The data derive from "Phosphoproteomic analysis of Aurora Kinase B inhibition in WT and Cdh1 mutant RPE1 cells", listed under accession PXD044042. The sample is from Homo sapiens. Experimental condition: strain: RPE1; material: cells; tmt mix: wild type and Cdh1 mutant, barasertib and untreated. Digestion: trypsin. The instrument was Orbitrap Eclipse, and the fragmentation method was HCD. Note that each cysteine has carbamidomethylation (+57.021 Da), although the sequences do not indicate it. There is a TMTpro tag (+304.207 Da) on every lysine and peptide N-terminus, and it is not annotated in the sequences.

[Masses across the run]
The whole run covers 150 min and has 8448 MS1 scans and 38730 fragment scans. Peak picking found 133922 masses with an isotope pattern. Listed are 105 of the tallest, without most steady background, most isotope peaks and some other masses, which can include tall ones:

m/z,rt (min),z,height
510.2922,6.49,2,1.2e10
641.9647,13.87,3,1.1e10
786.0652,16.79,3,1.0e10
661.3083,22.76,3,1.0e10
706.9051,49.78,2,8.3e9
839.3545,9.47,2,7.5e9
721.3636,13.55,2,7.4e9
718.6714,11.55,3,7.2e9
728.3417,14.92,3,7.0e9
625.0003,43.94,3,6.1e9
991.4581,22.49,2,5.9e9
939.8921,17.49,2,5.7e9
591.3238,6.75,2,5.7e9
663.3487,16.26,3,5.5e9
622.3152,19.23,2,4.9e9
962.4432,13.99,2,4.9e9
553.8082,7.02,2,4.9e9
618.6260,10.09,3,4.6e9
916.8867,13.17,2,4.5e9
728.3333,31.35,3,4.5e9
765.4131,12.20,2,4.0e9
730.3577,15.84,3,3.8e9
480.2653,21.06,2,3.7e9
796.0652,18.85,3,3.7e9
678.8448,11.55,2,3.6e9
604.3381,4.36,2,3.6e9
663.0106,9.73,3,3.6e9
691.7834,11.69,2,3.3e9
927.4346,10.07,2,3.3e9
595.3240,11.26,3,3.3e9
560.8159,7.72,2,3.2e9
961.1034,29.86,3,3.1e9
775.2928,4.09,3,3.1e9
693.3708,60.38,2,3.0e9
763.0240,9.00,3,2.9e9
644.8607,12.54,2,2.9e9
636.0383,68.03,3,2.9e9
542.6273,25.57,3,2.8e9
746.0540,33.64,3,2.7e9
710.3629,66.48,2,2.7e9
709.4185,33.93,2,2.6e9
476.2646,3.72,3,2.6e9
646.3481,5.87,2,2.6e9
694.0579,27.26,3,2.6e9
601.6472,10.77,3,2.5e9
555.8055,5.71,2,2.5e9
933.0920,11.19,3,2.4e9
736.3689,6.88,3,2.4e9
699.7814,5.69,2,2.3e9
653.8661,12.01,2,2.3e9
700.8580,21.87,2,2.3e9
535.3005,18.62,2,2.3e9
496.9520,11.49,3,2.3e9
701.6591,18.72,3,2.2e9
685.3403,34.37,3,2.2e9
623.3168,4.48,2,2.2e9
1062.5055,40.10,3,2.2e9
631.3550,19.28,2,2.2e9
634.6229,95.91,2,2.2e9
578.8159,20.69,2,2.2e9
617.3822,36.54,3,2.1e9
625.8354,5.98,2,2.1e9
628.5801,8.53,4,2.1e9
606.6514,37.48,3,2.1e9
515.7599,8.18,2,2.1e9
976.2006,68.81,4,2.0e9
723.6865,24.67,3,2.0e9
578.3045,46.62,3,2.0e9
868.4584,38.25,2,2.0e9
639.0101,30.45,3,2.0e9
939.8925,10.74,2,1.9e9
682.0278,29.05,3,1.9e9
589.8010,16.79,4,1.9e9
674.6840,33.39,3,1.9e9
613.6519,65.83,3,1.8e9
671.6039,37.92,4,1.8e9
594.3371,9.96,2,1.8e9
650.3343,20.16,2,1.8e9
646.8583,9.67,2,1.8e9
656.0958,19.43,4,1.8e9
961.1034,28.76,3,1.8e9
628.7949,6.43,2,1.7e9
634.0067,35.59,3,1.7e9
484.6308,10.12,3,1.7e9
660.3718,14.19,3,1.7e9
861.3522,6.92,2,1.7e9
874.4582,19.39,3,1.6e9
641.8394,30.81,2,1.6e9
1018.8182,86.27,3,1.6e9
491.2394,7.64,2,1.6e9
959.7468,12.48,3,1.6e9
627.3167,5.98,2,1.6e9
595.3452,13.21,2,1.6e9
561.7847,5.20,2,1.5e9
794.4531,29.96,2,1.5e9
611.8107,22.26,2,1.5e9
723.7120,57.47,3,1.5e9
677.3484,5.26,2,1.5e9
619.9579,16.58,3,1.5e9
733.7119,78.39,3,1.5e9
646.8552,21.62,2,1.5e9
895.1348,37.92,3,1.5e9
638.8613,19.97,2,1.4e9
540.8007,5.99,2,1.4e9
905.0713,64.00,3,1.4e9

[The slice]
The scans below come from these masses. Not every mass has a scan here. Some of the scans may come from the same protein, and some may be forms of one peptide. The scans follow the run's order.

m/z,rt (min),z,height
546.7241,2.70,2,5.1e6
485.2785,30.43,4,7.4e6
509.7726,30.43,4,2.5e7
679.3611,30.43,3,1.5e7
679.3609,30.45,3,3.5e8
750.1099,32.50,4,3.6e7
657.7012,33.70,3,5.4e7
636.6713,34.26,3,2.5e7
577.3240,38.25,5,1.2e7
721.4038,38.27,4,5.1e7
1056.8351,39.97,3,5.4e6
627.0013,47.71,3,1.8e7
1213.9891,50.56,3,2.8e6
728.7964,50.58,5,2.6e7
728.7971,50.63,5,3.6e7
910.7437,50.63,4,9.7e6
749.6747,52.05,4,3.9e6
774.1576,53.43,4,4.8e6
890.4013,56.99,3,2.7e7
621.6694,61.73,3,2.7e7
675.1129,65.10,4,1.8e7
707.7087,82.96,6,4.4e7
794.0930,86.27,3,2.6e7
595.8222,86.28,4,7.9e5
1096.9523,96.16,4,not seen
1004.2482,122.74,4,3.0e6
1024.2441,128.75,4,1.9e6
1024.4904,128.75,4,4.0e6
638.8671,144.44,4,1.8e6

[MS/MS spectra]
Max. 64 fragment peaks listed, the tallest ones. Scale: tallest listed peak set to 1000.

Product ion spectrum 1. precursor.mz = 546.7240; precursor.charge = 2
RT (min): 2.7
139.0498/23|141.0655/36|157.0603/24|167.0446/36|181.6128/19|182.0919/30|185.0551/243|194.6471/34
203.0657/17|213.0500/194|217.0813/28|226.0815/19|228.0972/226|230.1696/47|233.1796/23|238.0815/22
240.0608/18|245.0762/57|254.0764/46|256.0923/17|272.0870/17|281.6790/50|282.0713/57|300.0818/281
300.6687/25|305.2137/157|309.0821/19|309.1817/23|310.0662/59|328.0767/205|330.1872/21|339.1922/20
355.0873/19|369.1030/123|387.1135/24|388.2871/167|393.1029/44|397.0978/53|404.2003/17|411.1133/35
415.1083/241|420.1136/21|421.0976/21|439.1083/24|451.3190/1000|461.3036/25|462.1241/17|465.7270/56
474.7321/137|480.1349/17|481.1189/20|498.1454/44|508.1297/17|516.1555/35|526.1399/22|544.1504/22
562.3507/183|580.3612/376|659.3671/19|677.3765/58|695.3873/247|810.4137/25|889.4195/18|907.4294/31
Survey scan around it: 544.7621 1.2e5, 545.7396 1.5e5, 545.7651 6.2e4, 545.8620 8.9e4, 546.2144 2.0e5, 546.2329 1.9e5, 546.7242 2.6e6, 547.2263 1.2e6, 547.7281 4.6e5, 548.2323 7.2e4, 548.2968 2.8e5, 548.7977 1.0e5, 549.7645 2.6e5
Suggested sequence: none found

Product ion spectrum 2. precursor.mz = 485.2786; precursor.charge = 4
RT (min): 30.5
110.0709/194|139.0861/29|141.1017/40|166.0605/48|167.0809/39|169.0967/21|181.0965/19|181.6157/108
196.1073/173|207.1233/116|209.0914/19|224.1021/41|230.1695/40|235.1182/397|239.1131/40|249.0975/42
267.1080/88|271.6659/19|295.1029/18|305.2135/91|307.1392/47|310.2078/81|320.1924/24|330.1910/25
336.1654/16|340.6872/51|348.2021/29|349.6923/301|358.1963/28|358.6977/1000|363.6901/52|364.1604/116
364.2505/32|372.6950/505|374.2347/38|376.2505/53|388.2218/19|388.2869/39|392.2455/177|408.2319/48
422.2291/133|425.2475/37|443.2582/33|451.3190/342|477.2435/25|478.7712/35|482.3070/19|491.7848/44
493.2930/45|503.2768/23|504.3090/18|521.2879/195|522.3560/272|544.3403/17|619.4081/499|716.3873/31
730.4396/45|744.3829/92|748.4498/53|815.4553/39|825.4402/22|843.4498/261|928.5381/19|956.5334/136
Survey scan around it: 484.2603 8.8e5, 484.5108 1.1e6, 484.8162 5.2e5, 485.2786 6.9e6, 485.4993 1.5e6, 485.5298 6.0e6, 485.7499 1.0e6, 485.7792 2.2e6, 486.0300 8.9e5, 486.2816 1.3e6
Suggested sequence: SEGS[Dehydrated]PVLPHEPAK (0.85)
Protein: TRAF2 and NCK-interacting protein kinase (TNIK, Q9UKE5)
Fragment annotation: 619.4081 (y3); 451.3190 (y1); 522.3560 (y2); 843.4498 (b6); 521.2879 (b2); 110.0709 (immonium H); 392.2455 (b1); 956.5334 (b7); 364.1604 (internal PHE); 744.3829 (b5); 305.2135 (tag ion); 310.2078 (y3^2); 748.4498 (y4); 730.4396 (y4-18); 493.2930 (a2); 491.7848 (y6^2); 224.1021 (internal GS[Dehydrated]P); 815.4553 (a6); 443.2582 (y5^2); 364.2505 (a1); 716.3873 (a5); 348.2021 (internal LPH); 477.2435 (internal LPHE); 503.2768 (b2-18); 825.4402 (b6-18); 928.5381 (a7)

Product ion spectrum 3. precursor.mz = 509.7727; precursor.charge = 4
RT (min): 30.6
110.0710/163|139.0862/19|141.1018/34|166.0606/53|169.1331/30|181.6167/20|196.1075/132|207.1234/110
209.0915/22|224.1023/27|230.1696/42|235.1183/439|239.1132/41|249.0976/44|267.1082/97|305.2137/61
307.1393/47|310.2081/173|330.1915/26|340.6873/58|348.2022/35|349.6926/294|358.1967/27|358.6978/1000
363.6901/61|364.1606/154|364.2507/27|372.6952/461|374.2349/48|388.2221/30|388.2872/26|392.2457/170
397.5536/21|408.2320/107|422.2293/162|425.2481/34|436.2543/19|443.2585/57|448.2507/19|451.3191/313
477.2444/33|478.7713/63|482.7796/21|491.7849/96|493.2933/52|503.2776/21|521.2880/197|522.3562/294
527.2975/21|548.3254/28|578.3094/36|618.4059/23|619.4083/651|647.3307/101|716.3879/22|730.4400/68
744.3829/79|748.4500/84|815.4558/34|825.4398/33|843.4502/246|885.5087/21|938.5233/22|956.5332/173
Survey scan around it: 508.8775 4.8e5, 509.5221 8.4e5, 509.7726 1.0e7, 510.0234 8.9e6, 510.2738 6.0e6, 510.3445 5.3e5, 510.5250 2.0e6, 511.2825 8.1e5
Against scan 2, this peptide measures about 97.98 Da heavier. The peaks in common include scan 2's b2, y1, y2, y3, y3^2, y4, y5^2 and y6^2.
Suggested sequence: SEGS[Phospho]PVLPHEPAK (0.99)
Protein: TRAF2 and NCK-interacting protein kinase (TNIK, Q9UKE5)
Fragment annotation: 619.4083 (y3); 235.1183 (internal PH); 451.3191 (y1); 522.3562 (y2); 843.4502 (b6-98); 521.2880 (b2); 310.2081 (y3^2); 956.5332 (b7-98); 392.2457 (b1); 110.0710 (immonium H); 364.1606 (internal PHE); 207.1234 (internal PH-28); 647.3307 (b4-98); 267.1082 (internal HE); 491.7849 (y6^2); 748.4500 (y4); 744.3829 (b5-98); 730.4400 (y4-18); 305.2137 (tag ion); 443.2585 (y5^2); 493.2933 (a2); 249.0976 (internal HE-18); 239.1132 (internal HE-28); 578.3094 (b3); 348.2022 (internal LPH); 477.2444 (internal LPHE); 548.3254 (y7^2); 364.2507 (a1); 885.5087 (y5); 503.2776 (b2-18); 482.7796 (y6-18^2)

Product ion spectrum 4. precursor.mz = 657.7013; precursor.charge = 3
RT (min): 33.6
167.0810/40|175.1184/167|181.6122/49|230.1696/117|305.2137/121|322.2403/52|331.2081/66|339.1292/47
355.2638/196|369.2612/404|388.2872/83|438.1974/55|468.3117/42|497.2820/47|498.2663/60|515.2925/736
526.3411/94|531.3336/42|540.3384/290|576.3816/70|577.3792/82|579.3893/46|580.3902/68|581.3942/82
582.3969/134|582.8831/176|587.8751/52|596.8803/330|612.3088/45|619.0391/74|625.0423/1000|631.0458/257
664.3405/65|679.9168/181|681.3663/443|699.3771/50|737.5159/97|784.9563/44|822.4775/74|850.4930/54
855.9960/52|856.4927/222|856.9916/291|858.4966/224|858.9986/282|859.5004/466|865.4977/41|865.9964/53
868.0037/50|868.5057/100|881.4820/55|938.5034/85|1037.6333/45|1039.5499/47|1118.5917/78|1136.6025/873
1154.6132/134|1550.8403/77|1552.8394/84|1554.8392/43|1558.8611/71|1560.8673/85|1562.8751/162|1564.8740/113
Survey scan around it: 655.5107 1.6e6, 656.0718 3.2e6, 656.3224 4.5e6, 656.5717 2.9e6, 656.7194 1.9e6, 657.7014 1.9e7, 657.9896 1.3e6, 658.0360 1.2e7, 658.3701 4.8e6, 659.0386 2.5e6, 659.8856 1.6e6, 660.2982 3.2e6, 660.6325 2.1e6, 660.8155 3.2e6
Suggested sequence: KPTGSLPS[Phospho]PSGVR (0.95)
Protein: Echinoderm microtubule-associated protein-like 1 (EML1, O00423)
Fragment annotation: 625.0423 (precursor-98^3); 1136.6025 (y12-98); 515.2925 (y5); 681.3663 (y7-98); 369.2612 (b1^2); 596.8803 (b6^2); 540.3384 (b5^2); 679.9168 (b8-98^2); 175.1184 (y1); 305.2137 (tag ion); 737.5159 (b1); 938.5034 (y10-98); 331.2081 (y3); 498.2663 (y5-17); 881.4820 (y9-98); 587.8751 (b6-18^2); 497.2820 (y5-18); 1039.5499 (y11-98); 531.3336 (b5-18^2); 468.3117 (b3^2)

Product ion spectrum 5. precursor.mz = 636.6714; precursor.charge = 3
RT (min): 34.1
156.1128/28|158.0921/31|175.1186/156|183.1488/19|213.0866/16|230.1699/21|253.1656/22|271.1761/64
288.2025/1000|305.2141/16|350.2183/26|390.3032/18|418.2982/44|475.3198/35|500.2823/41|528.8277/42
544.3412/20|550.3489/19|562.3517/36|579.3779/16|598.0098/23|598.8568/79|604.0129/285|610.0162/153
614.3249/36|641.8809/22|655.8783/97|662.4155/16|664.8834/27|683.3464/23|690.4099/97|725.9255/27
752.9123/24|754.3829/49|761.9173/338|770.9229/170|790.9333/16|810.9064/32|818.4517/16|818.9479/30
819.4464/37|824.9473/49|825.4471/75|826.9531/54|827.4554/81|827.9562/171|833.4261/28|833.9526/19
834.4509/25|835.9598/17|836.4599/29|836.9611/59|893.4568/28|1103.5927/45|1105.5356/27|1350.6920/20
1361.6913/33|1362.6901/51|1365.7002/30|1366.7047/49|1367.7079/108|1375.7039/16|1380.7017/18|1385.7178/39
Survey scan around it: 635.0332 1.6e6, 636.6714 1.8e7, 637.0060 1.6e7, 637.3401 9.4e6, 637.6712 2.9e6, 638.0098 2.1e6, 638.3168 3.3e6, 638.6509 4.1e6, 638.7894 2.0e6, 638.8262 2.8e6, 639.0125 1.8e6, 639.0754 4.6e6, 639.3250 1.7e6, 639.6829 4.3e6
Suggested sequence: LGSQPIRAS[Phospho]NPDLR (0.99)
Protein: TRAF2 and NCK-interacting protein kinase (TNIK, Q9UKE5)
Fragment annotation: 288.2025 (y2); 761.9173 (b12-98^2); 604.0129 (precursor-98^3); 175.1186 (y1); 655.8783 (b10-98^2); 690.4099 (b4); 598.8568 (b9-98^2); 271.1761 (y2-17); 754.3829 (y7-98); 418.2982 (b1); 528.8277 (b7^2); 500.2823 (y4); 562.3517 (b3); 614.3249 (y5); 475.3198 (b2); 810.9064 (b12^2); 158.0921 (y1-17); 683.3464 (y6-98); 544.3412 (b3-18); 390.3032 (a1); 662.4155 (a4); 213.0866 (internal PD); 305.2141 (tag ion)

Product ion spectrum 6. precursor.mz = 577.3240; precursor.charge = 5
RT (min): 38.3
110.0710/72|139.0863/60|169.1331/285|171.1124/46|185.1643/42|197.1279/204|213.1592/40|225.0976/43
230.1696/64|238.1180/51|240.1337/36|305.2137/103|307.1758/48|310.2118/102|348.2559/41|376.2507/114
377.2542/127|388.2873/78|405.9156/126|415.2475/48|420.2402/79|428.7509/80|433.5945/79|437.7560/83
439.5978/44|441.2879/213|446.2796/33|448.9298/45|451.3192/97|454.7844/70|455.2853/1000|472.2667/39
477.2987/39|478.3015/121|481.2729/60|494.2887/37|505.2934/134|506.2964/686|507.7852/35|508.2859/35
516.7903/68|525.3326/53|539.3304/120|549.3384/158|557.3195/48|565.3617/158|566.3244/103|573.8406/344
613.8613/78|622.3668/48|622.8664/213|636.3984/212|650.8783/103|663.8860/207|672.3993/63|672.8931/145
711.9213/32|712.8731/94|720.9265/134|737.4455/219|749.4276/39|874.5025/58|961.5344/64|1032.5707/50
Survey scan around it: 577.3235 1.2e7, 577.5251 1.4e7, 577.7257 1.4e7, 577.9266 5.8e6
Suggested sequence: DGKPAS[Phospho]PTPVIVASHTANK (0.98)
Protein: Coatomer subunit beta' (COPB2, P35606)
Fragment annotation: 455.2853 (b3^2); 573.8406 (b6-98^2); 169.1331 (internal PV-28); 737.4455 (y4); 622.8664 (y9^2); 636.3984 (y3); 663.8860 (y10-17^2); 197.1279 (internal PV); 565.3617 (y2); 672.8931 (b8-98^2); 720.9265 (y11^2); 539.3304 (b5^2); 305.2137 (tag ion); 566.3244 (y8^2); 310.2118 (internal PVI); 451.3192 (y1); 712.8731 (b8-18^2); 437.7560 (y5^2); 428.7509 (y5-18^2); 420.2402 (b1); 613.8613 (y9-18^2); 110.0710 (immonium H); 516.7903 (y7^2); 961.5344 (y6); 672.3993 (y10^2); 481.2729 (y6^2); 874.5025 (y5); 1032.5707 (y7); 557.3195 (y8-18^2); 622.3668 (b7-98^2); 171.1124 (internal VA); 225.0976 (internal SH); 185.1643 (internal VI-28); 213.1592 (internal VI); 472.2667 (y6-18^2); 508.2859 (y7-18^2 iso1); 507.7852 (y7-18^2); 446.2796 (b3-18^2); 711.9213 (y11-18^2)

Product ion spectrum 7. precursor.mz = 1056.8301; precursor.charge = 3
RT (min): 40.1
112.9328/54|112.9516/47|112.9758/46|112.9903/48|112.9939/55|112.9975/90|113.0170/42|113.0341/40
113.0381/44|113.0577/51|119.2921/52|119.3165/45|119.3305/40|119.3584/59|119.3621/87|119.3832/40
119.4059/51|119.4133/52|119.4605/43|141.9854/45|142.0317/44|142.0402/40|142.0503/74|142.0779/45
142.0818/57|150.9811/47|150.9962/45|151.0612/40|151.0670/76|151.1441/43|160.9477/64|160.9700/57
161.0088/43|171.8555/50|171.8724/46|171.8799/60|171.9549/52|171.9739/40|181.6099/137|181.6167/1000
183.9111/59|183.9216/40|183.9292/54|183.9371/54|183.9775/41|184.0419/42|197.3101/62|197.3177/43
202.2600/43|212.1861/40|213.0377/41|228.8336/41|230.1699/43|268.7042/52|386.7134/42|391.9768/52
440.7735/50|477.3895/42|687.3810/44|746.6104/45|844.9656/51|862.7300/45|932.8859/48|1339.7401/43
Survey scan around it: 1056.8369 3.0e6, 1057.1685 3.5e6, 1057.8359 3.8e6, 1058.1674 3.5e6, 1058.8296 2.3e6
Suggested sequence: unknown

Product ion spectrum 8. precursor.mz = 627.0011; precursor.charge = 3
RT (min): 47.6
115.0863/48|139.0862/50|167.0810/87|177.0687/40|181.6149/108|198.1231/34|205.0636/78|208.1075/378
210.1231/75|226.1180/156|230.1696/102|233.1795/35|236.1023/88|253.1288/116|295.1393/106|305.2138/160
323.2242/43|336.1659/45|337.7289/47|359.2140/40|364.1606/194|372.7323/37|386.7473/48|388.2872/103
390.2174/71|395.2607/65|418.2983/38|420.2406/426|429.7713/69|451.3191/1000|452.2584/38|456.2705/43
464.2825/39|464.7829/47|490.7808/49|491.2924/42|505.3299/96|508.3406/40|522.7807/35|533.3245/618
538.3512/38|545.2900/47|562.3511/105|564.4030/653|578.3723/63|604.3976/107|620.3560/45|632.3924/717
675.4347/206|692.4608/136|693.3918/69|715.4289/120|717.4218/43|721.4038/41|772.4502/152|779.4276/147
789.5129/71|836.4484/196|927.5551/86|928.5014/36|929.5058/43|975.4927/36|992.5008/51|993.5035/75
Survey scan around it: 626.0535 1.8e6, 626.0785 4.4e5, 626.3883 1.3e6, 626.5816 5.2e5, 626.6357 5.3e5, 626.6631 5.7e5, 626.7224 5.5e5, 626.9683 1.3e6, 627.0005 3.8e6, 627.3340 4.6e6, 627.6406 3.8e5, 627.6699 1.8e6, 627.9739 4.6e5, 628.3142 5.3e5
Suggested sequence: DLVM[Oxidation]GSS[Phospho]PQLK (0.95)
Protein: Ankyrin repeat domain-containing protein SOWAHC (SOWAHC, Q53LP3)
Fragment annotation: 451.3191 (y1); 632.3924 (b3); 564.4030 (y2); 533.3245 (b2); 420.2406 (b1); 675.4347 (y3-17); 836.4484 (b5); 305.2138 (tag ion); 226.1180 (internal PQ); 772.4502 (b5-64); 779.4276 (b4); 692.4608 (y3); 715.4289 (b4-64); 604.3976 (a3); 505.3299 (a2); 205.0636 (internal M[Oxidation]G); 789.5129 (y4); 429.7713 (y5-98^2); 395.2607 (y4^2); 992.5008 (b7-98); 386.7473 (y4-17^2); 177.0687 (internal M[Oxidation]G-28); 198.1231 (internal PQ-28)

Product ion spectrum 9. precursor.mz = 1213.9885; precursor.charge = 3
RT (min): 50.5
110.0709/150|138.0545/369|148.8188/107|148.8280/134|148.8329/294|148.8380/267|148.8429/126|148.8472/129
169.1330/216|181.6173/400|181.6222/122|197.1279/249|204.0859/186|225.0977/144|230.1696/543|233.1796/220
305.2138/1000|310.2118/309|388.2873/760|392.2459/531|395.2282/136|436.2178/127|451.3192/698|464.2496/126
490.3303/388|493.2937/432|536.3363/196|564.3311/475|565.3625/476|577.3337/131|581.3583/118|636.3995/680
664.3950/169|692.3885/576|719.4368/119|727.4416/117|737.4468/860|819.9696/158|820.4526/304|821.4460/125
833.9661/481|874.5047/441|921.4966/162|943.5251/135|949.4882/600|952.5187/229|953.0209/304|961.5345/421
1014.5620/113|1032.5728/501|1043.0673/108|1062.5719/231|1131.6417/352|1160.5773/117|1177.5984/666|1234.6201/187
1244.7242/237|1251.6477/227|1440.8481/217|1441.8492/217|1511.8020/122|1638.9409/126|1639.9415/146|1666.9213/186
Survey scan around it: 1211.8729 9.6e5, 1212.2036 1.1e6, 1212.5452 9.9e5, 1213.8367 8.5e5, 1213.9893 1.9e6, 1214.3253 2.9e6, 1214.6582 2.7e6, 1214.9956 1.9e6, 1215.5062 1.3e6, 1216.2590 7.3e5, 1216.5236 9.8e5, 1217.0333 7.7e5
Compared with scan 6, this peptide measures about 757.36 Da heavier. Shared peaks include scan 6's y1, y2, y3, y4, y5, y6 and y7. Moved by the same mass, divided by the ion's charge: that scan's b1 to 1177.5984 (b8 here), b3^2 to 833.9661 (b10^2 here).
Suggested sequence: STAQQELDGKPAS[Phospho]PTPVIVASHTANK (0.99)
Protein: Coatomer subunit beta' (COPB2, P35606)
Fragment annotation: 305.2138 (tag ion); 737.4468 (y4); 451.3192 (y1); 636.3995 (y3); 1177.5984 (b8); 949.4882 (b6); 692.3885 (b4); 392.2459 (b1); 1032.5728 (y7); 833.9661 (b10^2); 565.3625 (y2); 564.3311 (b3); 874.5047 (y5); 493.2937 (b2); 961.5345 (y6); 490.3303 (internal GK); 1131.6417 (y8); 310.2118 (internal PVI); 953.0209 (b13-98^2 iso1); 820.4526 (b5); 197.1279 (internal PV); 1244.7242 (y9); 1062.5719 (b7); 952.5187 (b13-98^2); 1441.8492 (y11 iso1); 1440.8481 (y11); 169.1330 (internal PV-28); 536.3363 (a3); 1234.6201 (b9); 1666.9213 (b10); 664.3950 (a4); 921.4966 (a6); 819.9696 (y13^2); 110.0709 (immonium H); 1639.9415 (y13 iso1); 225.0977 (internal SH); 395.2282 (internal PTPV); 943.5251 (y6-18); 1638.9409 (y13); 719.4368 (y4-18); 1160.5773 (b8-17); 1014.5620 (y7-18)

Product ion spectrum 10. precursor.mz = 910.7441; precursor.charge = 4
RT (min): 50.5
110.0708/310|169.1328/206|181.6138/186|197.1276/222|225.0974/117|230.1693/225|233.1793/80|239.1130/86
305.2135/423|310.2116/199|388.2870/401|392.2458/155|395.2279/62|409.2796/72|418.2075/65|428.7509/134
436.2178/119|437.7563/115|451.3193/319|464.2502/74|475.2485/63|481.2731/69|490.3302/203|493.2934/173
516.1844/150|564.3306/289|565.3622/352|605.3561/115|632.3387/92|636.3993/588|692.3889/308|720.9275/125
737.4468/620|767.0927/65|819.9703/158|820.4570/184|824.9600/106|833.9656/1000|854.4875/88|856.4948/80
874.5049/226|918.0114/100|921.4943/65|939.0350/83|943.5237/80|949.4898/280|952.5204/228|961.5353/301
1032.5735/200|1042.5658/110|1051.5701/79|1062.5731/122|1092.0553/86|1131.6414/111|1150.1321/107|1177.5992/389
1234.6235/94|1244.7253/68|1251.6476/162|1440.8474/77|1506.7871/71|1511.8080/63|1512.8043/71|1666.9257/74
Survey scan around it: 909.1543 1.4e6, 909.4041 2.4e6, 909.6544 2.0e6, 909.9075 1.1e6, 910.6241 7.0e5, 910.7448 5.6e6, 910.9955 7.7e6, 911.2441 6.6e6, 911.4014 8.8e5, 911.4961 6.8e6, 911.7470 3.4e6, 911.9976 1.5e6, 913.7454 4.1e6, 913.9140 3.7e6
Same neutral mass as scan 9, in a different charge state and at about the same time. Recurring here: scan 9's y4, y5, y6, y7, y8, y9, y11 and y13^2.
Suggested sequence: STAQQELDGKPAS[Phospho]PTPVIVASHTANK (0.98)
Protein: Coatomer subunit beta' (COPB2, P35606)
Fragment annotation: 833.9656 (b10^2); 737.4468 (y4); 636.3993 (y3); 305.2135 (tag ion); 1177.5992 (b8); 565.3622 (y2); 451.3193 (y1); 110.0708 (immonium H); 692.3889 (b4); 961.5353 (y6); 564.3306 (b3); 949.4898 (b6); 952.5204 (b13-98^2); 874.5049 (y5); 197.1276 (internal PV); 169.1328 (internal PV-28); 490.3302 (internal GK); 1032.5735 (y7); 310.2116 (internal PVI); 493.2934 (b2); 819.9703 (y13^2); 392.2458 (b1); 428.7509 (y5-18^2); 720.9275 (y11^2); 1062.5731 (b7); 225.0974 (internal SH); 437.7563 (y5^2); 605.3561 (internal DGK); 1131.6414 (y8); 824.9600 (b10-18^2); 918.0114 (b12^2); 1234.6235 (b9); 854.4875 (y14-98^2); 239.1130 (internal HT); 1092.0553 (b15-17^2); 856.4948 (y5-18); 943.5237 (y6-18); 1051.5701 (b15-98^2); 1440.8474 (y11); 1666.9257 (b10); 409.2796 (internal PVIV); 481.2731 (y6^2); 1244.7253 (y9); 921.4943 (a6); 395.2279 (internal PTPV)

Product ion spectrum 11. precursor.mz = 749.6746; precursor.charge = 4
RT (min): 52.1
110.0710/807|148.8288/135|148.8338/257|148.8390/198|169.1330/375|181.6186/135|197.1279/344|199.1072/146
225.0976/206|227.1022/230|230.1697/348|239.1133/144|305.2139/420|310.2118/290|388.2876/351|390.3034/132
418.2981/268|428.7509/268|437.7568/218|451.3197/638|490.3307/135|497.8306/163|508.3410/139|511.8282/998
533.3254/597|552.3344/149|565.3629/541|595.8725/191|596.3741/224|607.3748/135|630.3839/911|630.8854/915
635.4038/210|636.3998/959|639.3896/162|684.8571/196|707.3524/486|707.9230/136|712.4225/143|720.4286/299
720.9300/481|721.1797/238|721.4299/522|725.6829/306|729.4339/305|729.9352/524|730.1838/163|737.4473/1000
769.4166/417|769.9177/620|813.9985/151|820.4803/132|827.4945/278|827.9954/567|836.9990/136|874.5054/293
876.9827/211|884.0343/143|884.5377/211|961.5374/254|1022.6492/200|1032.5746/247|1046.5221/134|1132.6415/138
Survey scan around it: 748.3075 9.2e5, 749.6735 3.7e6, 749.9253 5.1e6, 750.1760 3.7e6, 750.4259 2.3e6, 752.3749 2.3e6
Against scan 6, the neutral mass is about 113.09 Da heavier. Recurring here: that scan's y2, y3, y4, y5, y5^2, y6, y7 and y11^2. Moved by the same mass, divided by the ion's charge: scan 6's b1 to 533.3254 (b2 here), b3^2 to 511.8282 (b4^2 here), b5^2 to 595.8725 (b6^2 here).
Suggested sequence: LDGKPAS[Phospho]PTPVIVASHTANK (0.80); or LDGKPASPT[Phospho]PVIVASHTANK (0.20)
The peaks do not settle the modification site.
Protein: Coatomer subunit beta' (COPB2, P35606)
Fragment annotation for the leading candidate: 737.4473 (y4); 511.8282 (b4^2); 636.3998 (y3); 630.8854 (b7-98^2 iso1); 630.3839 (b7-98^2); 110.0710 (immonium H); 451.3197 (y1); 769.9177 (b9-18^2 iso1); 533.3254 (b2); 565.3629 (y2); 729.9352 (b9-98^2 iso1); 721.4299 (y11^2 iso1); 720.9300 (y11^2); 305.2139 (tag ion); 769.4166 (b9-18^2); 169.1330 (internal PV-28); 197.1279 (internal PV); 729.4339 (b9-98^2); 874.5054 (y5); 310.2118 (internal PVI); 827.4945 (b11-98^2); 418.2981 (b1); 428.7509 (y5-18^2); 961.5374 (y6); 1032.5746 (y7); 596.3741 (b6^2 iso1); 437.7568 (y5^2); 884.5377 (b12-98^2 iso1); 225.0976 (internal SH); 1022.6492 (b4); 595.8725 (b6^2); 199.1072 (internal PT); 239.1133 (internal HT); 884.0343 (b12-98^2); 490.3307 (internal GK); 390.3034 (a1)

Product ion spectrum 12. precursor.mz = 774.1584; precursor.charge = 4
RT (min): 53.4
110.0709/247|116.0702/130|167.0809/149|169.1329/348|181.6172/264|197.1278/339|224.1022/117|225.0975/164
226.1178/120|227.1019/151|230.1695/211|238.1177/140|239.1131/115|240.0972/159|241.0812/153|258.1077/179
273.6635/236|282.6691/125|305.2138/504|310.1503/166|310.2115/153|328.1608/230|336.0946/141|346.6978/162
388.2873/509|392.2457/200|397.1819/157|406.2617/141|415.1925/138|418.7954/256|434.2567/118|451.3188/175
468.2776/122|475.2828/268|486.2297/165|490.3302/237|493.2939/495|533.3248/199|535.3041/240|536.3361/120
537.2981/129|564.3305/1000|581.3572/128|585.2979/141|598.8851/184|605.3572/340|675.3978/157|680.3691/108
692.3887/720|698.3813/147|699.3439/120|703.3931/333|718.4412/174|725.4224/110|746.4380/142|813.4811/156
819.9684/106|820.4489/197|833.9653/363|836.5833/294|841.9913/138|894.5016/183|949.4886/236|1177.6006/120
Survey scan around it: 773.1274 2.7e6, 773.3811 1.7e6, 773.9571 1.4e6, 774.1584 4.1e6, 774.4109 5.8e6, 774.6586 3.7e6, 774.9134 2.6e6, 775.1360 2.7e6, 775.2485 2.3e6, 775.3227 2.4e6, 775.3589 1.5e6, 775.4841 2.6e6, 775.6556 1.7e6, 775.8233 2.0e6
Against scan 9, this peptide measures about 546.34 Da lighter. Recurring here: scan 9's b1, b2, b3, b4, b5, b6, b8 and b10^2. Shifted by that mass: scan 9's y5 to 328.1608 (y3 here), y6 to 415.1925 (y4 here), y7 to 486.2297 (y5 here), y8 to 585.2979 (y6 here), y9 to 698.3813 (y7 here).
Suggested sequence: STAQQELDGKPASPT[Phospho]PVIVASHTA (0.55); or STAQQELDGKPAS[Phospho]PTPVIVASHTA (0.45)
The peaks do not settle the modification site.
Protein: Coatomer subunit beta' (COPB2, P35606)
Fragment annotation for the leading candidate: 564.3305 (b3); 692.3887 (b4); 305.2138 (tag ion); 493.2939 (b2); 833.9653 (b10^2); 605.3572 (internal DGK); 475.2828 (b2-18); 110.0709 (immonium H); 949.4886 (b6); 328.1608 (y3); 392.2457 (b1); 820.4489 (b5); 894.5016 (y9); 718.4412 (internal LDGK); 310.1503 (y3-18); 486.2297 (y5); 397.1819 (y4-18); 310.2115 (internal PVI); 698.3813 (y7); 585.2979 (y6); 415.1925 (y4); 536.3361 (a3); 1177.6006 (b8); 680.3691 (y7-18)

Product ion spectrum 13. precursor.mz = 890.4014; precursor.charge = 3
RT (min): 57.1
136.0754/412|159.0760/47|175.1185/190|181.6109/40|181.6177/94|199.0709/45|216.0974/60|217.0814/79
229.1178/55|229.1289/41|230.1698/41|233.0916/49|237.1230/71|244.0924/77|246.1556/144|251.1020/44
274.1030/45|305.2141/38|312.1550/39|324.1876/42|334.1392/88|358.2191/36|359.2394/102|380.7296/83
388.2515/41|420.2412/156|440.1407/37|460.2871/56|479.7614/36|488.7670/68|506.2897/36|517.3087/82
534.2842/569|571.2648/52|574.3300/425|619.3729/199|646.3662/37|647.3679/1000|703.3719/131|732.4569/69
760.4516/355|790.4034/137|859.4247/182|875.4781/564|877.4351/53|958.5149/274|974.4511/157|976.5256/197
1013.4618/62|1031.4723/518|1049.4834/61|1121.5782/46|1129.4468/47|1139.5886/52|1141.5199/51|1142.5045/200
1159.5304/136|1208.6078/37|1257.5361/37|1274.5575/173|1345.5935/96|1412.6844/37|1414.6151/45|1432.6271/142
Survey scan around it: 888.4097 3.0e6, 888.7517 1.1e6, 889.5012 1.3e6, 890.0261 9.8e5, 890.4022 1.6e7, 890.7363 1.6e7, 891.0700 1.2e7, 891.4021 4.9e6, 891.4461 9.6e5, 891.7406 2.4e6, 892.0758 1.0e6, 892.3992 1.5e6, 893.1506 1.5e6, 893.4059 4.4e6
Suggested sequence: DNLLDTYSADQGDS[Phospho]SEGGTLAR (0.95)
Protein: Sulfhydryl oxidase 2 (QSOX2, Q6ZRP7)
Fragment annotation: 647.3679 (b3); 534.2842 (b2); 875.4781 (b5); 1031.4723 (y11-98); 574.3300 (y6); 136.0754 (immonium Y); 760.4516 (b4); 958.5149 (b6-18); 619.3729 (a3); 976.5256 (b6); 175.1185 (y1); 859.4247 (y9-98); 1274.5575 (y13-98); 974.4511 (y10-98); 420.2412 (b1); 246.1556 (y2); 1432.6271 (y15-98); 790.4034 (y8); 1159.5304 (y12-98); 703.3719 (y7); 359.2394 (y3); 1345.5935 (y14-98); 517.3087 (y5); 217.0814 (internal DT); 244.0924 (internal DQ); 732.4569 (a4); 216.0974 (internal GGT); 460.2871 (y4); 229.1178 (internal LD); 1139.5886 (b7); 233.0916 (internal YS-18); 1129.4468 (y11); 159.0760 (internal SA); 1121.5782 (b7-18); 274.1030 (internal SAD); 199.0709 (internal DT-18); 251.1020 (internal YS); 229.1289 (y2-17); 305.2141 (tag ion); 1208.6078 (b8-18); 1412.6844 (b10); 506.2897 (a2)

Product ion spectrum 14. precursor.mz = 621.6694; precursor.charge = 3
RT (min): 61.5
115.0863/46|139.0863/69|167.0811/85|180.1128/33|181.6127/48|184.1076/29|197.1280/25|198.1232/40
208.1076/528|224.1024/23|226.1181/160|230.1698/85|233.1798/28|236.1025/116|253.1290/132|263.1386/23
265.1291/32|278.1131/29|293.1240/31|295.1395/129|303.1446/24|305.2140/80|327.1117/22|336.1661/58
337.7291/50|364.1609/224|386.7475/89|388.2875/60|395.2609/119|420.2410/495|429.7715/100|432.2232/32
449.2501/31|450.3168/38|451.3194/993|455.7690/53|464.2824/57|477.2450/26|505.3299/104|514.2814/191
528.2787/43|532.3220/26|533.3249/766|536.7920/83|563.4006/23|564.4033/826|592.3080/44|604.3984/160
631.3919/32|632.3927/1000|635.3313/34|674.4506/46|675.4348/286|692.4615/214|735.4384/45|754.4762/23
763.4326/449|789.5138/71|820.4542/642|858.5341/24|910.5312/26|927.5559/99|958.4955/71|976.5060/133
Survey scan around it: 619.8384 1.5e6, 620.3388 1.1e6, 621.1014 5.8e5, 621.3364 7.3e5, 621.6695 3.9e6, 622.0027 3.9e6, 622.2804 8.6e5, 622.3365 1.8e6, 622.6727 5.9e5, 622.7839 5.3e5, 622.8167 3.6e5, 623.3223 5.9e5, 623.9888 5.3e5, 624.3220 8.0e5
Against scan 8, this peptide measures about 16.00 Da lighter. The peaks in common include that scan's b1, b2, b3, y1, y2, y3, y4 and y4^2. Shifted by that mass: that scan's b4 to 763.4326, b5 to 820.4542.
Suggested sequence: DLVMGSS[Phospho]PQLK (0.95)
Protein: Ankyrin repeat domain-containing protein SOWAHC (SOWAHC, Q53LP3)
Fragment annotation: 632.3927 (b3); 451.3194 (y1); 564.4033 (y2); 533.3249 (b2); 820.4542 (b5); 420.2410 (b1); 763.4326 (b4); 675.4348 (y3-17); 692.4615 (y3); 604.3984 (a3); 226.1181 (internal PQ); 976.5060 (b7-98); 395.2609 (y4^2); 505.3299 (a2); 429.7715 (y5-98^2); 386.7475 (y4-17^2); 305.2140 (tag ion); 789.5138 (y4); 674.4506 (y3-18); 735.4384 (a4); 198.1232 (internal PQ-28); 858.5341 (y5-98)

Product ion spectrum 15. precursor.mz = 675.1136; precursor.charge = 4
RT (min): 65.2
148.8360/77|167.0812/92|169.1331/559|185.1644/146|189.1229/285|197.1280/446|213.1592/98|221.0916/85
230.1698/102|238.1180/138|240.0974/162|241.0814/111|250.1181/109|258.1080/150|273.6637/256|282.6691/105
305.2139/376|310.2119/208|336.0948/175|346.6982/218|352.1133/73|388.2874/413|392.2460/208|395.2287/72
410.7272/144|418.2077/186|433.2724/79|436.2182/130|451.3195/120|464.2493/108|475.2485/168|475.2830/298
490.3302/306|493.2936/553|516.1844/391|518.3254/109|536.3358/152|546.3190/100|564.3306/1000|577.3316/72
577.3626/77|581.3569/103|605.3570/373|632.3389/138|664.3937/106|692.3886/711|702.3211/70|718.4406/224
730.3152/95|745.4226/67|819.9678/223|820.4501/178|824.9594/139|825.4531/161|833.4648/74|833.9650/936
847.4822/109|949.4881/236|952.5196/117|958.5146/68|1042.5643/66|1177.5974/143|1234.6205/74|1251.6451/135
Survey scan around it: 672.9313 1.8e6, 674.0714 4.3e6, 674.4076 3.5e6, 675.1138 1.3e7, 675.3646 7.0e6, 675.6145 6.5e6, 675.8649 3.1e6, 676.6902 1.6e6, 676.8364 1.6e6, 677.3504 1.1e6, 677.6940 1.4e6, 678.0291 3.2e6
Compared with scan 9, this peptide measures about 942.52 Da lighter. Recurring here: that scan's b2, b3, b4, b5, b6, b8, b9 and b10^2. Moved by the same mass: that scan's y8 to 189.1229 (y2 here).
Suggested sequence: STAQQELDGKPAS[Phospho]PTPVIVA (0.65); or STAQQELDGKPASPT[Phospho]PVIVA (0.30)
The peaks do not settle the modification site.
Protein: Coatomer subunit beta' (COPB2, P35606)
Fragment annotation for the leading candidate: 564.3306 (b3); 833.9650 (b10^2); 692.3886 (b4); 169.1331 (internal PV-28); 493.2936 (b2); 197.1280 (internal PV); 305.2139 (tag ion); 605.3570 (internal DGK); 490.3302 (internal GK); 475.2830 (b2-18); 189.1229 (y2); 949.4881 (b6); 718.4406 (internal LDGK); 310.2119 (internal PVI); 392.2460 (b1); 820.4501 (b5); 336.0948 (internal PAS[Phospho]); 240.0974 (internal QE-18); 825.4531 (b10-17^2); 536.3358 (a3); 258.1080 (internal QE); 185.1644 (internal VI-28); 1177.5974 (b8); 824.9594 (b10-18^2); 952.5196 (b13-98^2); 664.3937 (a4); 546.3190 (b3-18); 213.1592 (internal VI); 1234.6205 (b9); 395.2287 (internal PTPV)

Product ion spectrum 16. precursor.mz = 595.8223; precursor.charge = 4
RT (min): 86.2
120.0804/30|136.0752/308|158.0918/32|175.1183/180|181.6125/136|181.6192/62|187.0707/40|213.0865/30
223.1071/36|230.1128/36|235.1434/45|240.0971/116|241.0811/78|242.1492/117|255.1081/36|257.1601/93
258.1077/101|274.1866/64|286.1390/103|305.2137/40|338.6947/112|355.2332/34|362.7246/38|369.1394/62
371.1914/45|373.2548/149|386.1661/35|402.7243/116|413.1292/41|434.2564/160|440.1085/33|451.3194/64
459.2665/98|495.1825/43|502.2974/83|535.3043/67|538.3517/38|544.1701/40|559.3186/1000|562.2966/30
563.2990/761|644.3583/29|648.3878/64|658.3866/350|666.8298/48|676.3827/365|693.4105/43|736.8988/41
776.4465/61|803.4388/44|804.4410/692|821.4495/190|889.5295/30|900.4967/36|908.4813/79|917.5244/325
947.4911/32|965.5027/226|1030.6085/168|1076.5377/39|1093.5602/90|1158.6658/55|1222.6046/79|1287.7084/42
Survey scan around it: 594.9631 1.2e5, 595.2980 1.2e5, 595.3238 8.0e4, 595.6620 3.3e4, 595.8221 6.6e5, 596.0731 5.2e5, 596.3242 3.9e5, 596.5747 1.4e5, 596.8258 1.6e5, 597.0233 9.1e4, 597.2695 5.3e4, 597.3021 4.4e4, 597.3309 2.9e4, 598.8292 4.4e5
Suggested sequence: EELQLLQEQGSYVGEVVR (0.99)
Protein: 26S proteasome regulatory subunit 8 (PSMC5, P62195)
Fragment annotation: 559.3186 (y5); 563.2990 (b2); 804.4410 (b4); 676.3827 (b3); 658.3866 (y6); 917.5244 (b5); 136.0752 (immonium Y); 965.5027 (y9); 821.4495 (y7); 175.1183 (y1); 1030.6085 (b6); 434.2564 (b1); 373.2548 (y3); 242.1492 (internal LQ); 240.0971 (internal QE-18); 286.1390 (internal VGE); 258.1077 (internal QE); 257.1601 (y2-17); 1093.5602 (y10); 502.2974 (y4); 908.4813 (y8); 1222.6046 (y11); 535.3043 (a2); 274.1866 (y2); 648.3878 (a3); 776.4465 (a4); 1158.6658 (b7); 666.8298 (y12-18^2); 371.1914 (internal ELQ); 803.4388 (y7-18); 1287.7084 (b8); 305.2137 (tag ion); 187.0707 (internal GE); 1076.5377 (y10-17); 230.1128 (internal QE-28); 900.4967 (b5-17); 386.1661 (internal QEQ); 355.2332 (internal LQL); 158.0918 (y1-17); 947.4911 (y9-18); 889.5295 (a5)

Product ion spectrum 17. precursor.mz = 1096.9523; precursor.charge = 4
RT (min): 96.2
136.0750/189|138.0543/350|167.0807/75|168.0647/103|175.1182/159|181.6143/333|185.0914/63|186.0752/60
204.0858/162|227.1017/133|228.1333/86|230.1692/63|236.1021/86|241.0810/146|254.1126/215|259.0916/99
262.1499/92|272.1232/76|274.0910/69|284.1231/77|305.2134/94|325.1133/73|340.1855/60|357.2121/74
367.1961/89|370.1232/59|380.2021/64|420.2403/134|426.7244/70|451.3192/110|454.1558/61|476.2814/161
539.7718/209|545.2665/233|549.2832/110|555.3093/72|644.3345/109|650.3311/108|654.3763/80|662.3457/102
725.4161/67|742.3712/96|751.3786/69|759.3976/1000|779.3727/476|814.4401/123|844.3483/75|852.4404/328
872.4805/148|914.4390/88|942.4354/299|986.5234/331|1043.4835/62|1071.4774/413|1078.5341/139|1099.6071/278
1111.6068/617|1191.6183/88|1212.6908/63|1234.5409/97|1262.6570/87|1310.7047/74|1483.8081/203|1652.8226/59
Suggested sequence: DETEYEYS[Phospho]GS[Phospho]EEEEEENDSGEPSSILNLPGESTLR (0.35); or DETEYEYS[Phospho]GSEEEEEENDS[Phospho]GEPSSILNLPGESTLR (0.25); or DETEYEYSGS[Phospho]EEEEEENDS[Phospho]GEPSSILNLPGESTLR (0.20)
The peaks do not settle the modification site.
Protein: TRAF2 and NCK-interacting protein kinase (TNIK, Q9UKE5)
Fragment annotation for the leading candidate: 759.3976 (y7); 779.3727 (b4); 1071.4774 (b6); 986.5234 (y9); 942.4354 (b5); 1099.6071 (y10); 254.1126 (internal PSS-18); 1483.8081 (y14); 136.0750 (immonium Y); 476.2814 (y4); 175.1182 (y1); 872.4805 (y8); 241.0810 (internal EE-18); 420.2403 (b1); 227.1017 (internal EP); 549.2832 (b2); 644.3345 (y6-18); 650.3311 (b3); 662.3457 (y6); 259.0916 (internal EE); 1234.5409 (b7); 742.3712 (y7-17); 305.2134 (tag ion); 914.4390 (a5); 228.1333 (internal LN); 284.1231 (internal GEP); 272.1232 (internal PSS); 167.0807 (internal PS-18); 751.3786 (a4); 380.2021 (y7^2); 185.0914 (internal PS); 1212.6908 (y11); 1043.4835 (a6)

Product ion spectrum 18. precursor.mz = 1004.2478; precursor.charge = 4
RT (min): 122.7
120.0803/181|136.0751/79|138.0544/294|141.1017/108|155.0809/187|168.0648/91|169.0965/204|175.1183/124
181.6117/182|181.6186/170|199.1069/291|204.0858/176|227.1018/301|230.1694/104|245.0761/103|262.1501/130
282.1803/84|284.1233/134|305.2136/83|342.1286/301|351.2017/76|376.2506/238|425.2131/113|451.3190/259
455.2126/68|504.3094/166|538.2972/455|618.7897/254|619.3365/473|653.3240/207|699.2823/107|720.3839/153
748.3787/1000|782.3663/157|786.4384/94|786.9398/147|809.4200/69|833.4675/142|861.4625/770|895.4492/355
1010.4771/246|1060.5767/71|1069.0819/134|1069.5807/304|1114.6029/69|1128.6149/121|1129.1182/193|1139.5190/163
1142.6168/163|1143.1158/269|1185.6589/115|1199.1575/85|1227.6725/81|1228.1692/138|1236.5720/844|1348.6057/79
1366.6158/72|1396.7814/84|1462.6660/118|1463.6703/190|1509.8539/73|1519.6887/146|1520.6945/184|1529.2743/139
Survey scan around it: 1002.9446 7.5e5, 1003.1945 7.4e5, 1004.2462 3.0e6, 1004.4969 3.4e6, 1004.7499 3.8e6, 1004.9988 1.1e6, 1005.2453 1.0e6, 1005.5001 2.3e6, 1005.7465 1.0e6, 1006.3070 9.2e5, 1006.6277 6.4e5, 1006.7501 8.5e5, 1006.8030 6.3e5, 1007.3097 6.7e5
Suggested sequence: AQDEIPALSVSRPQTGLS[Phospho]FLGPEPEDLEDLYSR (0.60); or AQDEIPALSVSRPQT[Phospho]GLSFLGPEPEDLEDLYSR (0.25); or AQDEIPALSVS[Phospho]RPQTGLSFLGPEPEDLEDLYSR (0.05); or AQDEIPALS[Phospho]VSRPQTGLSFLGPEPEDLEDLYSR (0.05)
The peaks do not settle the modification site.
Protein: 26S proteasome regulatory subunit 6B (PSMC4, P43686)
Fragment annotation for the leading candidate: 748.3787 (b4); 1236.5720 (y10); 861.4625 (b5); 619.3365 (b3); 538.2972 (y4); 895.4492 (y7); 1069.5807 (b18-98^2 iso1); 227.1018 (internal PE); 342.1286 (internal PED); 199.1069 (internal PE-28); 618.7897 (y10^2); 1010.4771 (y8); 376.2506 (b1); 653.3240 (y5); 169.0965 (internal PA); 1463.6703 (y12 iso1); 155.0809 (internal GP); 1520.6945 (y13 iso1); 120.0803 (immonium F); 504.3094 (b2); 1139.5190 (y9); 782.3663 (y6); 720.3839 (a4); 786.9398 (b12^2 iso1); 1519.6887 (y13); 833.4675 (a5); 1228.1692 (b21-98^2 iso1); 1069.0819 (b18-98^2); 284.1233 (internal GPE); 262.1501 (y2); 175.1183 (y1); 1462.6660 (y12); 425.2131 (y3); 141.1017 (internal PA-28); 699.2823 (internal PEDLED); 245.0761 (internal DE); 786.4384 (b12^2); 1199.1575 (b20-98^2); 282.1803 (internal IPA); 305.2136 (tag ion); 1227.6725 (b21-98^2); 136.0751 (immonium Y); 455.2126 (internal DEIP)

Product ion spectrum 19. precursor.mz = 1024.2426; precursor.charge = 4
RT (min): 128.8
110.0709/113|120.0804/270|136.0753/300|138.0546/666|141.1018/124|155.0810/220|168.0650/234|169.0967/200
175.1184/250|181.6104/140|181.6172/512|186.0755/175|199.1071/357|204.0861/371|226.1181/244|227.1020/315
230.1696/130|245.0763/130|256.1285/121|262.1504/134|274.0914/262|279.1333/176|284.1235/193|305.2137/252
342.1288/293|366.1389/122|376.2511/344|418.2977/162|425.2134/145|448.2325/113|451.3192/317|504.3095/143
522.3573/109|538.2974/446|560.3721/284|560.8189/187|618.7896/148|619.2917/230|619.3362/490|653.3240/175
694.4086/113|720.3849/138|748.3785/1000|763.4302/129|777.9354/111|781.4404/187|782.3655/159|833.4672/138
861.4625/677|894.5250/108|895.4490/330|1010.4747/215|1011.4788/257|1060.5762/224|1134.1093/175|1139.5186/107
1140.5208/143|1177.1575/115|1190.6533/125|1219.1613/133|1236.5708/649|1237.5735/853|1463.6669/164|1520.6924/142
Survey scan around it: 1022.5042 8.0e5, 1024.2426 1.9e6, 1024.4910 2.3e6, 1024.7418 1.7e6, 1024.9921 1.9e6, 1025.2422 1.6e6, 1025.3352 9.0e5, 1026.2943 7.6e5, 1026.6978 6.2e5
Suggested sequence: AQDEIPALS[Phospho]VSRPQTGLS[Phospho]FLGPEPEDLEDLYSR (0.25); or AQDEIPALS[Phospho]VS[Phospho]RPQTGLSFLGPEPEDLEDLYSR (0.20); or AQDEIPALSVS[Phospho]RPQTGLS[Phospho]FLGPEPEDLEDLYSR (0.15); or AQDEIPALS[Phospho]VSRPQT[Phospho]GLSFLGPEPEDLEDLYSR (0.15)
The peaks do not settle the modification site.
Protein: 26S proteasome regulatory subunit 6B (PSMC4, P43686), if the peptide is right
Fragment annotation for the leading candidate: 748.3785 (b4); 1237.5735 (y10 iso1); 861.4625 (b5); 1236.5708 (y10); 619.3362 (b3); 538.2974 (y4); 376.2511 (b1); 895.4490 (y7); 136.0753 (immonium Y); 342.1288 (internal PED); 120.0804 (immonium F); 1011.4788 (y8 iso1); 305.2137 (tag ion); 175.1184 (y1); 1010.4747 (y8); 284.1235 (internal GPE); 653.3240 (y5); 782.3655 (y6); 618.7896 (y10^2); 425.2134 (y3); 1140.5208 (y9 iso1); 504.3095 (b2); 720.3849 (a4); 833.4672 (a5); 262.1504 (y2); 448.2325 (y7^2); 1139.5186 (y9)

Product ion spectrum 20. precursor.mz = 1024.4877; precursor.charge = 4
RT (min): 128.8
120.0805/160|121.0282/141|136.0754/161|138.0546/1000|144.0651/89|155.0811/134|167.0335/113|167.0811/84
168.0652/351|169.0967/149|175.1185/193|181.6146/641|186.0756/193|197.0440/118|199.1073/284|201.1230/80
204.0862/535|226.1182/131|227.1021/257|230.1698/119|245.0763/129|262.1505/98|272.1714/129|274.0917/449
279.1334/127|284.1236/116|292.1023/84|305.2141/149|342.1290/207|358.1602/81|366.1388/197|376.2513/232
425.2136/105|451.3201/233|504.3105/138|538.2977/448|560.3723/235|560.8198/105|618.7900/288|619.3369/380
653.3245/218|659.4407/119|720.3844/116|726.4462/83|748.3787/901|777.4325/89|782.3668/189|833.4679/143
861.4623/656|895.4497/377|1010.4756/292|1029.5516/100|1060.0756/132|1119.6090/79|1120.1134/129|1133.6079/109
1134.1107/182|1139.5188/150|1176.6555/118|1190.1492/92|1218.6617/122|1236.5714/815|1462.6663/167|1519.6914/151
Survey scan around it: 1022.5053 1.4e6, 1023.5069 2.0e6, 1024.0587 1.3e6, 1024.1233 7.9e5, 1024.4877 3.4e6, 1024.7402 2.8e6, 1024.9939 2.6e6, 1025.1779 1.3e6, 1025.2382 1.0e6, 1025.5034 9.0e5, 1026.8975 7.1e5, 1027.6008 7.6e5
Suggested sequence: AQDEIPALS[Phospho]VSRPQTGLS[Phospho]FLGPEPEDLEDLYSR at M+1 (0.40); or AQDEIPALS[Phospho]VSRPQT[Phospho]GLSFLGPEPEDLEDLYSR at M+1 (0.20); or AQDEIPALSVS[Phospho]RPQTGLS[Phospho]FLGPEPEDLEDLYSR at M+1 (0.20); or AQDEIPALSVS[Phospho]RPQT[Phospho]GLSFLGPEPEDLEDLYSR at M+1 (0.10)
The peaks do not settle the modification site.
Protein: 26S proteasome regulatory subunit 6B (PSMC4, P43686)
Fragment annotation for the leading candidate: 748.3787 (b4); 1236.5714 (y10); 861.4623 (b5); 538.2977 (y4); 619.3369 (b3); 895.4497 (y7); 1010.4756 (y8); 618.7900 (y10^2); 199.1073 (internal PE-28); 227.1021 (internal PE); 376.2513 (b1); 653.3245 (y5); 342.1290 (internal PED); 175.1185 (y1); 782.3668 (y6); 1462.6663 (y12); 136.0754 (immonium Y); 120.0805 (immonium F); 1519.6914 (y13); 1139.5188 (y9); 305.2141 (tag ion); 169.0967 (internal PA); 833.4679 (a5); 504.3105 (b2); 155.0811 (internal GP); 226.1182 (internal PQ); 245.0763 (internal DE); 720.3844 (a4); 284.1236 (internal GPE); 425.2136 (y3); 1029.5516 (b7); 262.1505 (y2); 777.4325 (b12-98^2); 358.1602 (internal DEI)

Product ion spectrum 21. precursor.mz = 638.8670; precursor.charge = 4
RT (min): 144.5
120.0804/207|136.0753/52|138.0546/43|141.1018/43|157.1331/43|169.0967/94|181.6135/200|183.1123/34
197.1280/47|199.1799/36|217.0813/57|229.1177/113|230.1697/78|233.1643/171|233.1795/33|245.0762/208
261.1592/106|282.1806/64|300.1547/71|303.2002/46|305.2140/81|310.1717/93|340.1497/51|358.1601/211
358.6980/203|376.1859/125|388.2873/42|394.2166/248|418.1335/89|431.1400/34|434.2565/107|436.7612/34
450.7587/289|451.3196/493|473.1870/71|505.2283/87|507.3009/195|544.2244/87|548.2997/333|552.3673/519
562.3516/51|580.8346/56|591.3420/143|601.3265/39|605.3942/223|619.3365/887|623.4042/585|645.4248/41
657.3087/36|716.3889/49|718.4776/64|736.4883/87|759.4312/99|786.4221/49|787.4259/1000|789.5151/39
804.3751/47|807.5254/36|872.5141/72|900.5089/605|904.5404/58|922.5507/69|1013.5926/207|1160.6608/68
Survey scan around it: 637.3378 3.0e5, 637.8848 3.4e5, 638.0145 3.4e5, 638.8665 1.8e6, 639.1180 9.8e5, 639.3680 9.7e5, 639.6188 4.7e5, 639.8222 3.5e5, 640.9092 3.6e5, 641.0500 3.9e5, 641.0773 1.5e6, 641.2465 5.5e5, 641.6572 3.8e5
Suggested sequence: ENAPAIIFIDEIDAIATK (0.99)
Protein: 26S proteasome regulatory subunit 6B (PSMC4, P43686)
Fragment annotation: 787.4259 (b5); 619.3365 (b3); 900.5089 (b6); 623.4042 (y3); 552.3673 (y2); 451.3196 (y1); 548.2997 (b2); 605.3942 (y3-18); 358.1601 (internal IDE); 245.0762 (internal DE); 1013.5926 (b7); 120.0804 (immonium F); 233.1643 (internal IF-28); 591.3420 (a3); 376.1859 (internal FID); 229.1177 (internal ID); 434.2565 (b1); 261.1592 (internal IF); 759.4312 (a5); 169.0967 (internal AP); 505.2283 (internal FIDE); 736.4883 (y4); 305.2140 (tag ion); 872.5141 (a6); 473.1870 (internal DEID); 300.1547 (internal IDA); 922.5507 (y6); 1160.6608 (b8); 282.1806 (internal PAI); 718.4776 (y4-18); 904.5404 (y6-18); 217.0813 (internal DE-28); 340.1497 (internal IDE-18); 716.3889 (b4); 303.2002 (y3-18^2); 141.1018 (internal AP-28); 601.3265 (b3-18); 789.5151 (y5-18); 807.5254 (y5)

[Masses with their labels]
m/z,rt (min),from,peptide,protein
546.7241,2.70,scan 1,no label,-
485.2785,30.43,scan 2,SEGS[Dehydrated]PVLPHEPAK,TNIK
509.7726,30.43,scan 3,SEGS[Phospho]PVLPHEPAK,TNIK
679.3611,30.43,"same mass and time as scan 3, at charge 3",SEGS[Phospho]PVLPHEPAK,TNIK
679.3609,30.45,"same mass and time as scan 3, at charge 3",SEGS[Phospho]PVLPHEPAK,TNIK
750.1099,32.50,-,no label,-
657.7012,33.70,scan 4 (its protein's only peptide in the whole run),KPTGSLPS[Phospho]PSGVR,EML1 (rests on one peptide)
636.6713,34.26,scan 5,LGSQPIRAS[Phospho]NPDLR,TNIK
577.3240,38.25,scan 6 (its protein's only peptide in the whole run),DGKPAS[Phospho]PTPVIVASHTANK,COPB2 (rests on one peptide)
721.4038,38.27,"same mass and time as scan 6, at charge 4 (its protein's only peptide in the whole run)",DGKPAS[Phospho]PTPVIVASHTANK,COPB2 (rests on one peptide)
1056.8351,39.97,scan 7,no label,-
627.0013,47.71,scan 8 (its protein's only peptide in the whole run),DLVM[Oxidation]GSS[Phospho]PQLK,SOWAHC (rests on one peptide)
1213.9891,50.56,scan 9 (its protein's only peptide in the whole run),STAQQELDGKPAS[Phospho]PTPVIVASHTANK,COPB2 (rests on one peptide)
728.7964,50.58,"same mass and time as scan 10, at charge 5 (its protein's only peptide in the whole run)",STAQQELDGKPAS[Phospho]PTPVIVASHTANK,COPB2 (rests on one peptide)
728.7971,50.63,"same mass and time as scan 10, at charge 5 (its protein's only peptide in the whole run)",STAQQELDGKPAS[Phospho]PTPVIVASHTANK,COPB2 (rests on one peptide)
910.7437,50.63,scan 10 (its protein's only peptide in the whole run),STAQQELDGKPAS[Phospho]PTPVIVASHTANK,COPB2 (rests on one peptide)
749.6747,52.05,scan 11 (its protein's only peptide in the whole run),LDGKPAS[Phospho]PTPVIVASHTANK (site uncertain),COPB2 (rests on one peptide)
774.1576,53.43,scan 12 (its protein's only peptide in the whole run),STAQQELDGKPASPT[Phospho]PVIVASHTA (site uncertain),COPB2 (rests on one peptide)
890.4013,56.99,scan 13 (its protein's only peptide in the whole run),DNLLDTYSADQGDS[Phospho]SEGGTLAR,QSOX2 (rests on one peptide)
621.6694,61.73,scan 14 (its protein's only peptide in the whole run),DLVMGSS[Phospho]PQLK,SOWAHC (rests on one peptide)
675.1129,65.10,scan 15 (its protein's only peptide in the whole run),STAQQELDGKPAS[Phospho]PTPVIVA (site uncertain),COPB2 (rests on one peptide)
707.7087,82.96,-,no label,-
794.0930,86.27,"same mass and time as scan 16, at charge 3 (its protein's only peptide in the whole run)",EELQLLQEQGSYVGEVVR,PSMC5 (rests on one peptide)
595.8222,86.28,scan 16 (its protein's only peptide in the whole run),EELQLLQEQGSYVGEVVR,PSMC5 (rests on one peptide)
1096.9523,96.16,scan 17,DETEYEYS[Phospho]GS[Phospho]EEEEEENDSGEPSSILNLPGESTLR (site uncertain),TNIK
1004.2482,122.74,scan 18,AQDEIPALSVSRPQTGLS[Phospho]FLGPEPEDLEDLYSR (site uncertain),PSMC4
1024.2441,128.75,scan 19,AQDEIPALS[Phospho]VSRPQTGLS[Phospho]FLGPEPEDLEDLYSR (only a guess),"PSMC4, if the peptide is right"
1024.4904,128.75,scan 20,AQDEIPALS[Phospho]VSRPQTGLS[Phospho]FLGPEPEDLEDLYSR at M+1 (site uncertain),PSMC4
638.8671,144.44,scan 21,ENAPAIIFIDEIDAIATK,PSMC4

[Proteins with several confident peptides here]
- Scans 2, 3, 5 and 17: 3 peptides of TRAF2 and NCK-interacting protein kinase (TNIK, Q9UKE5). These scans cover residues 317-351, 699-712 and 766-778 of its 1360 residues.
- Scans 6, 9, 10, 11, 12 and 15: 5 peptides of Coatomer subunit beta' (COPB2, P35606). These scans cover residues 847-872 of its 906 residues.
- Scans 18, 20 and 21: 2 peptides of 26S proteasome regulatory subunit 6B (PSMC4, P43686). These scans cover residues 11-43 and 256-273 of its 418 residues. Scan 19 may belong here too.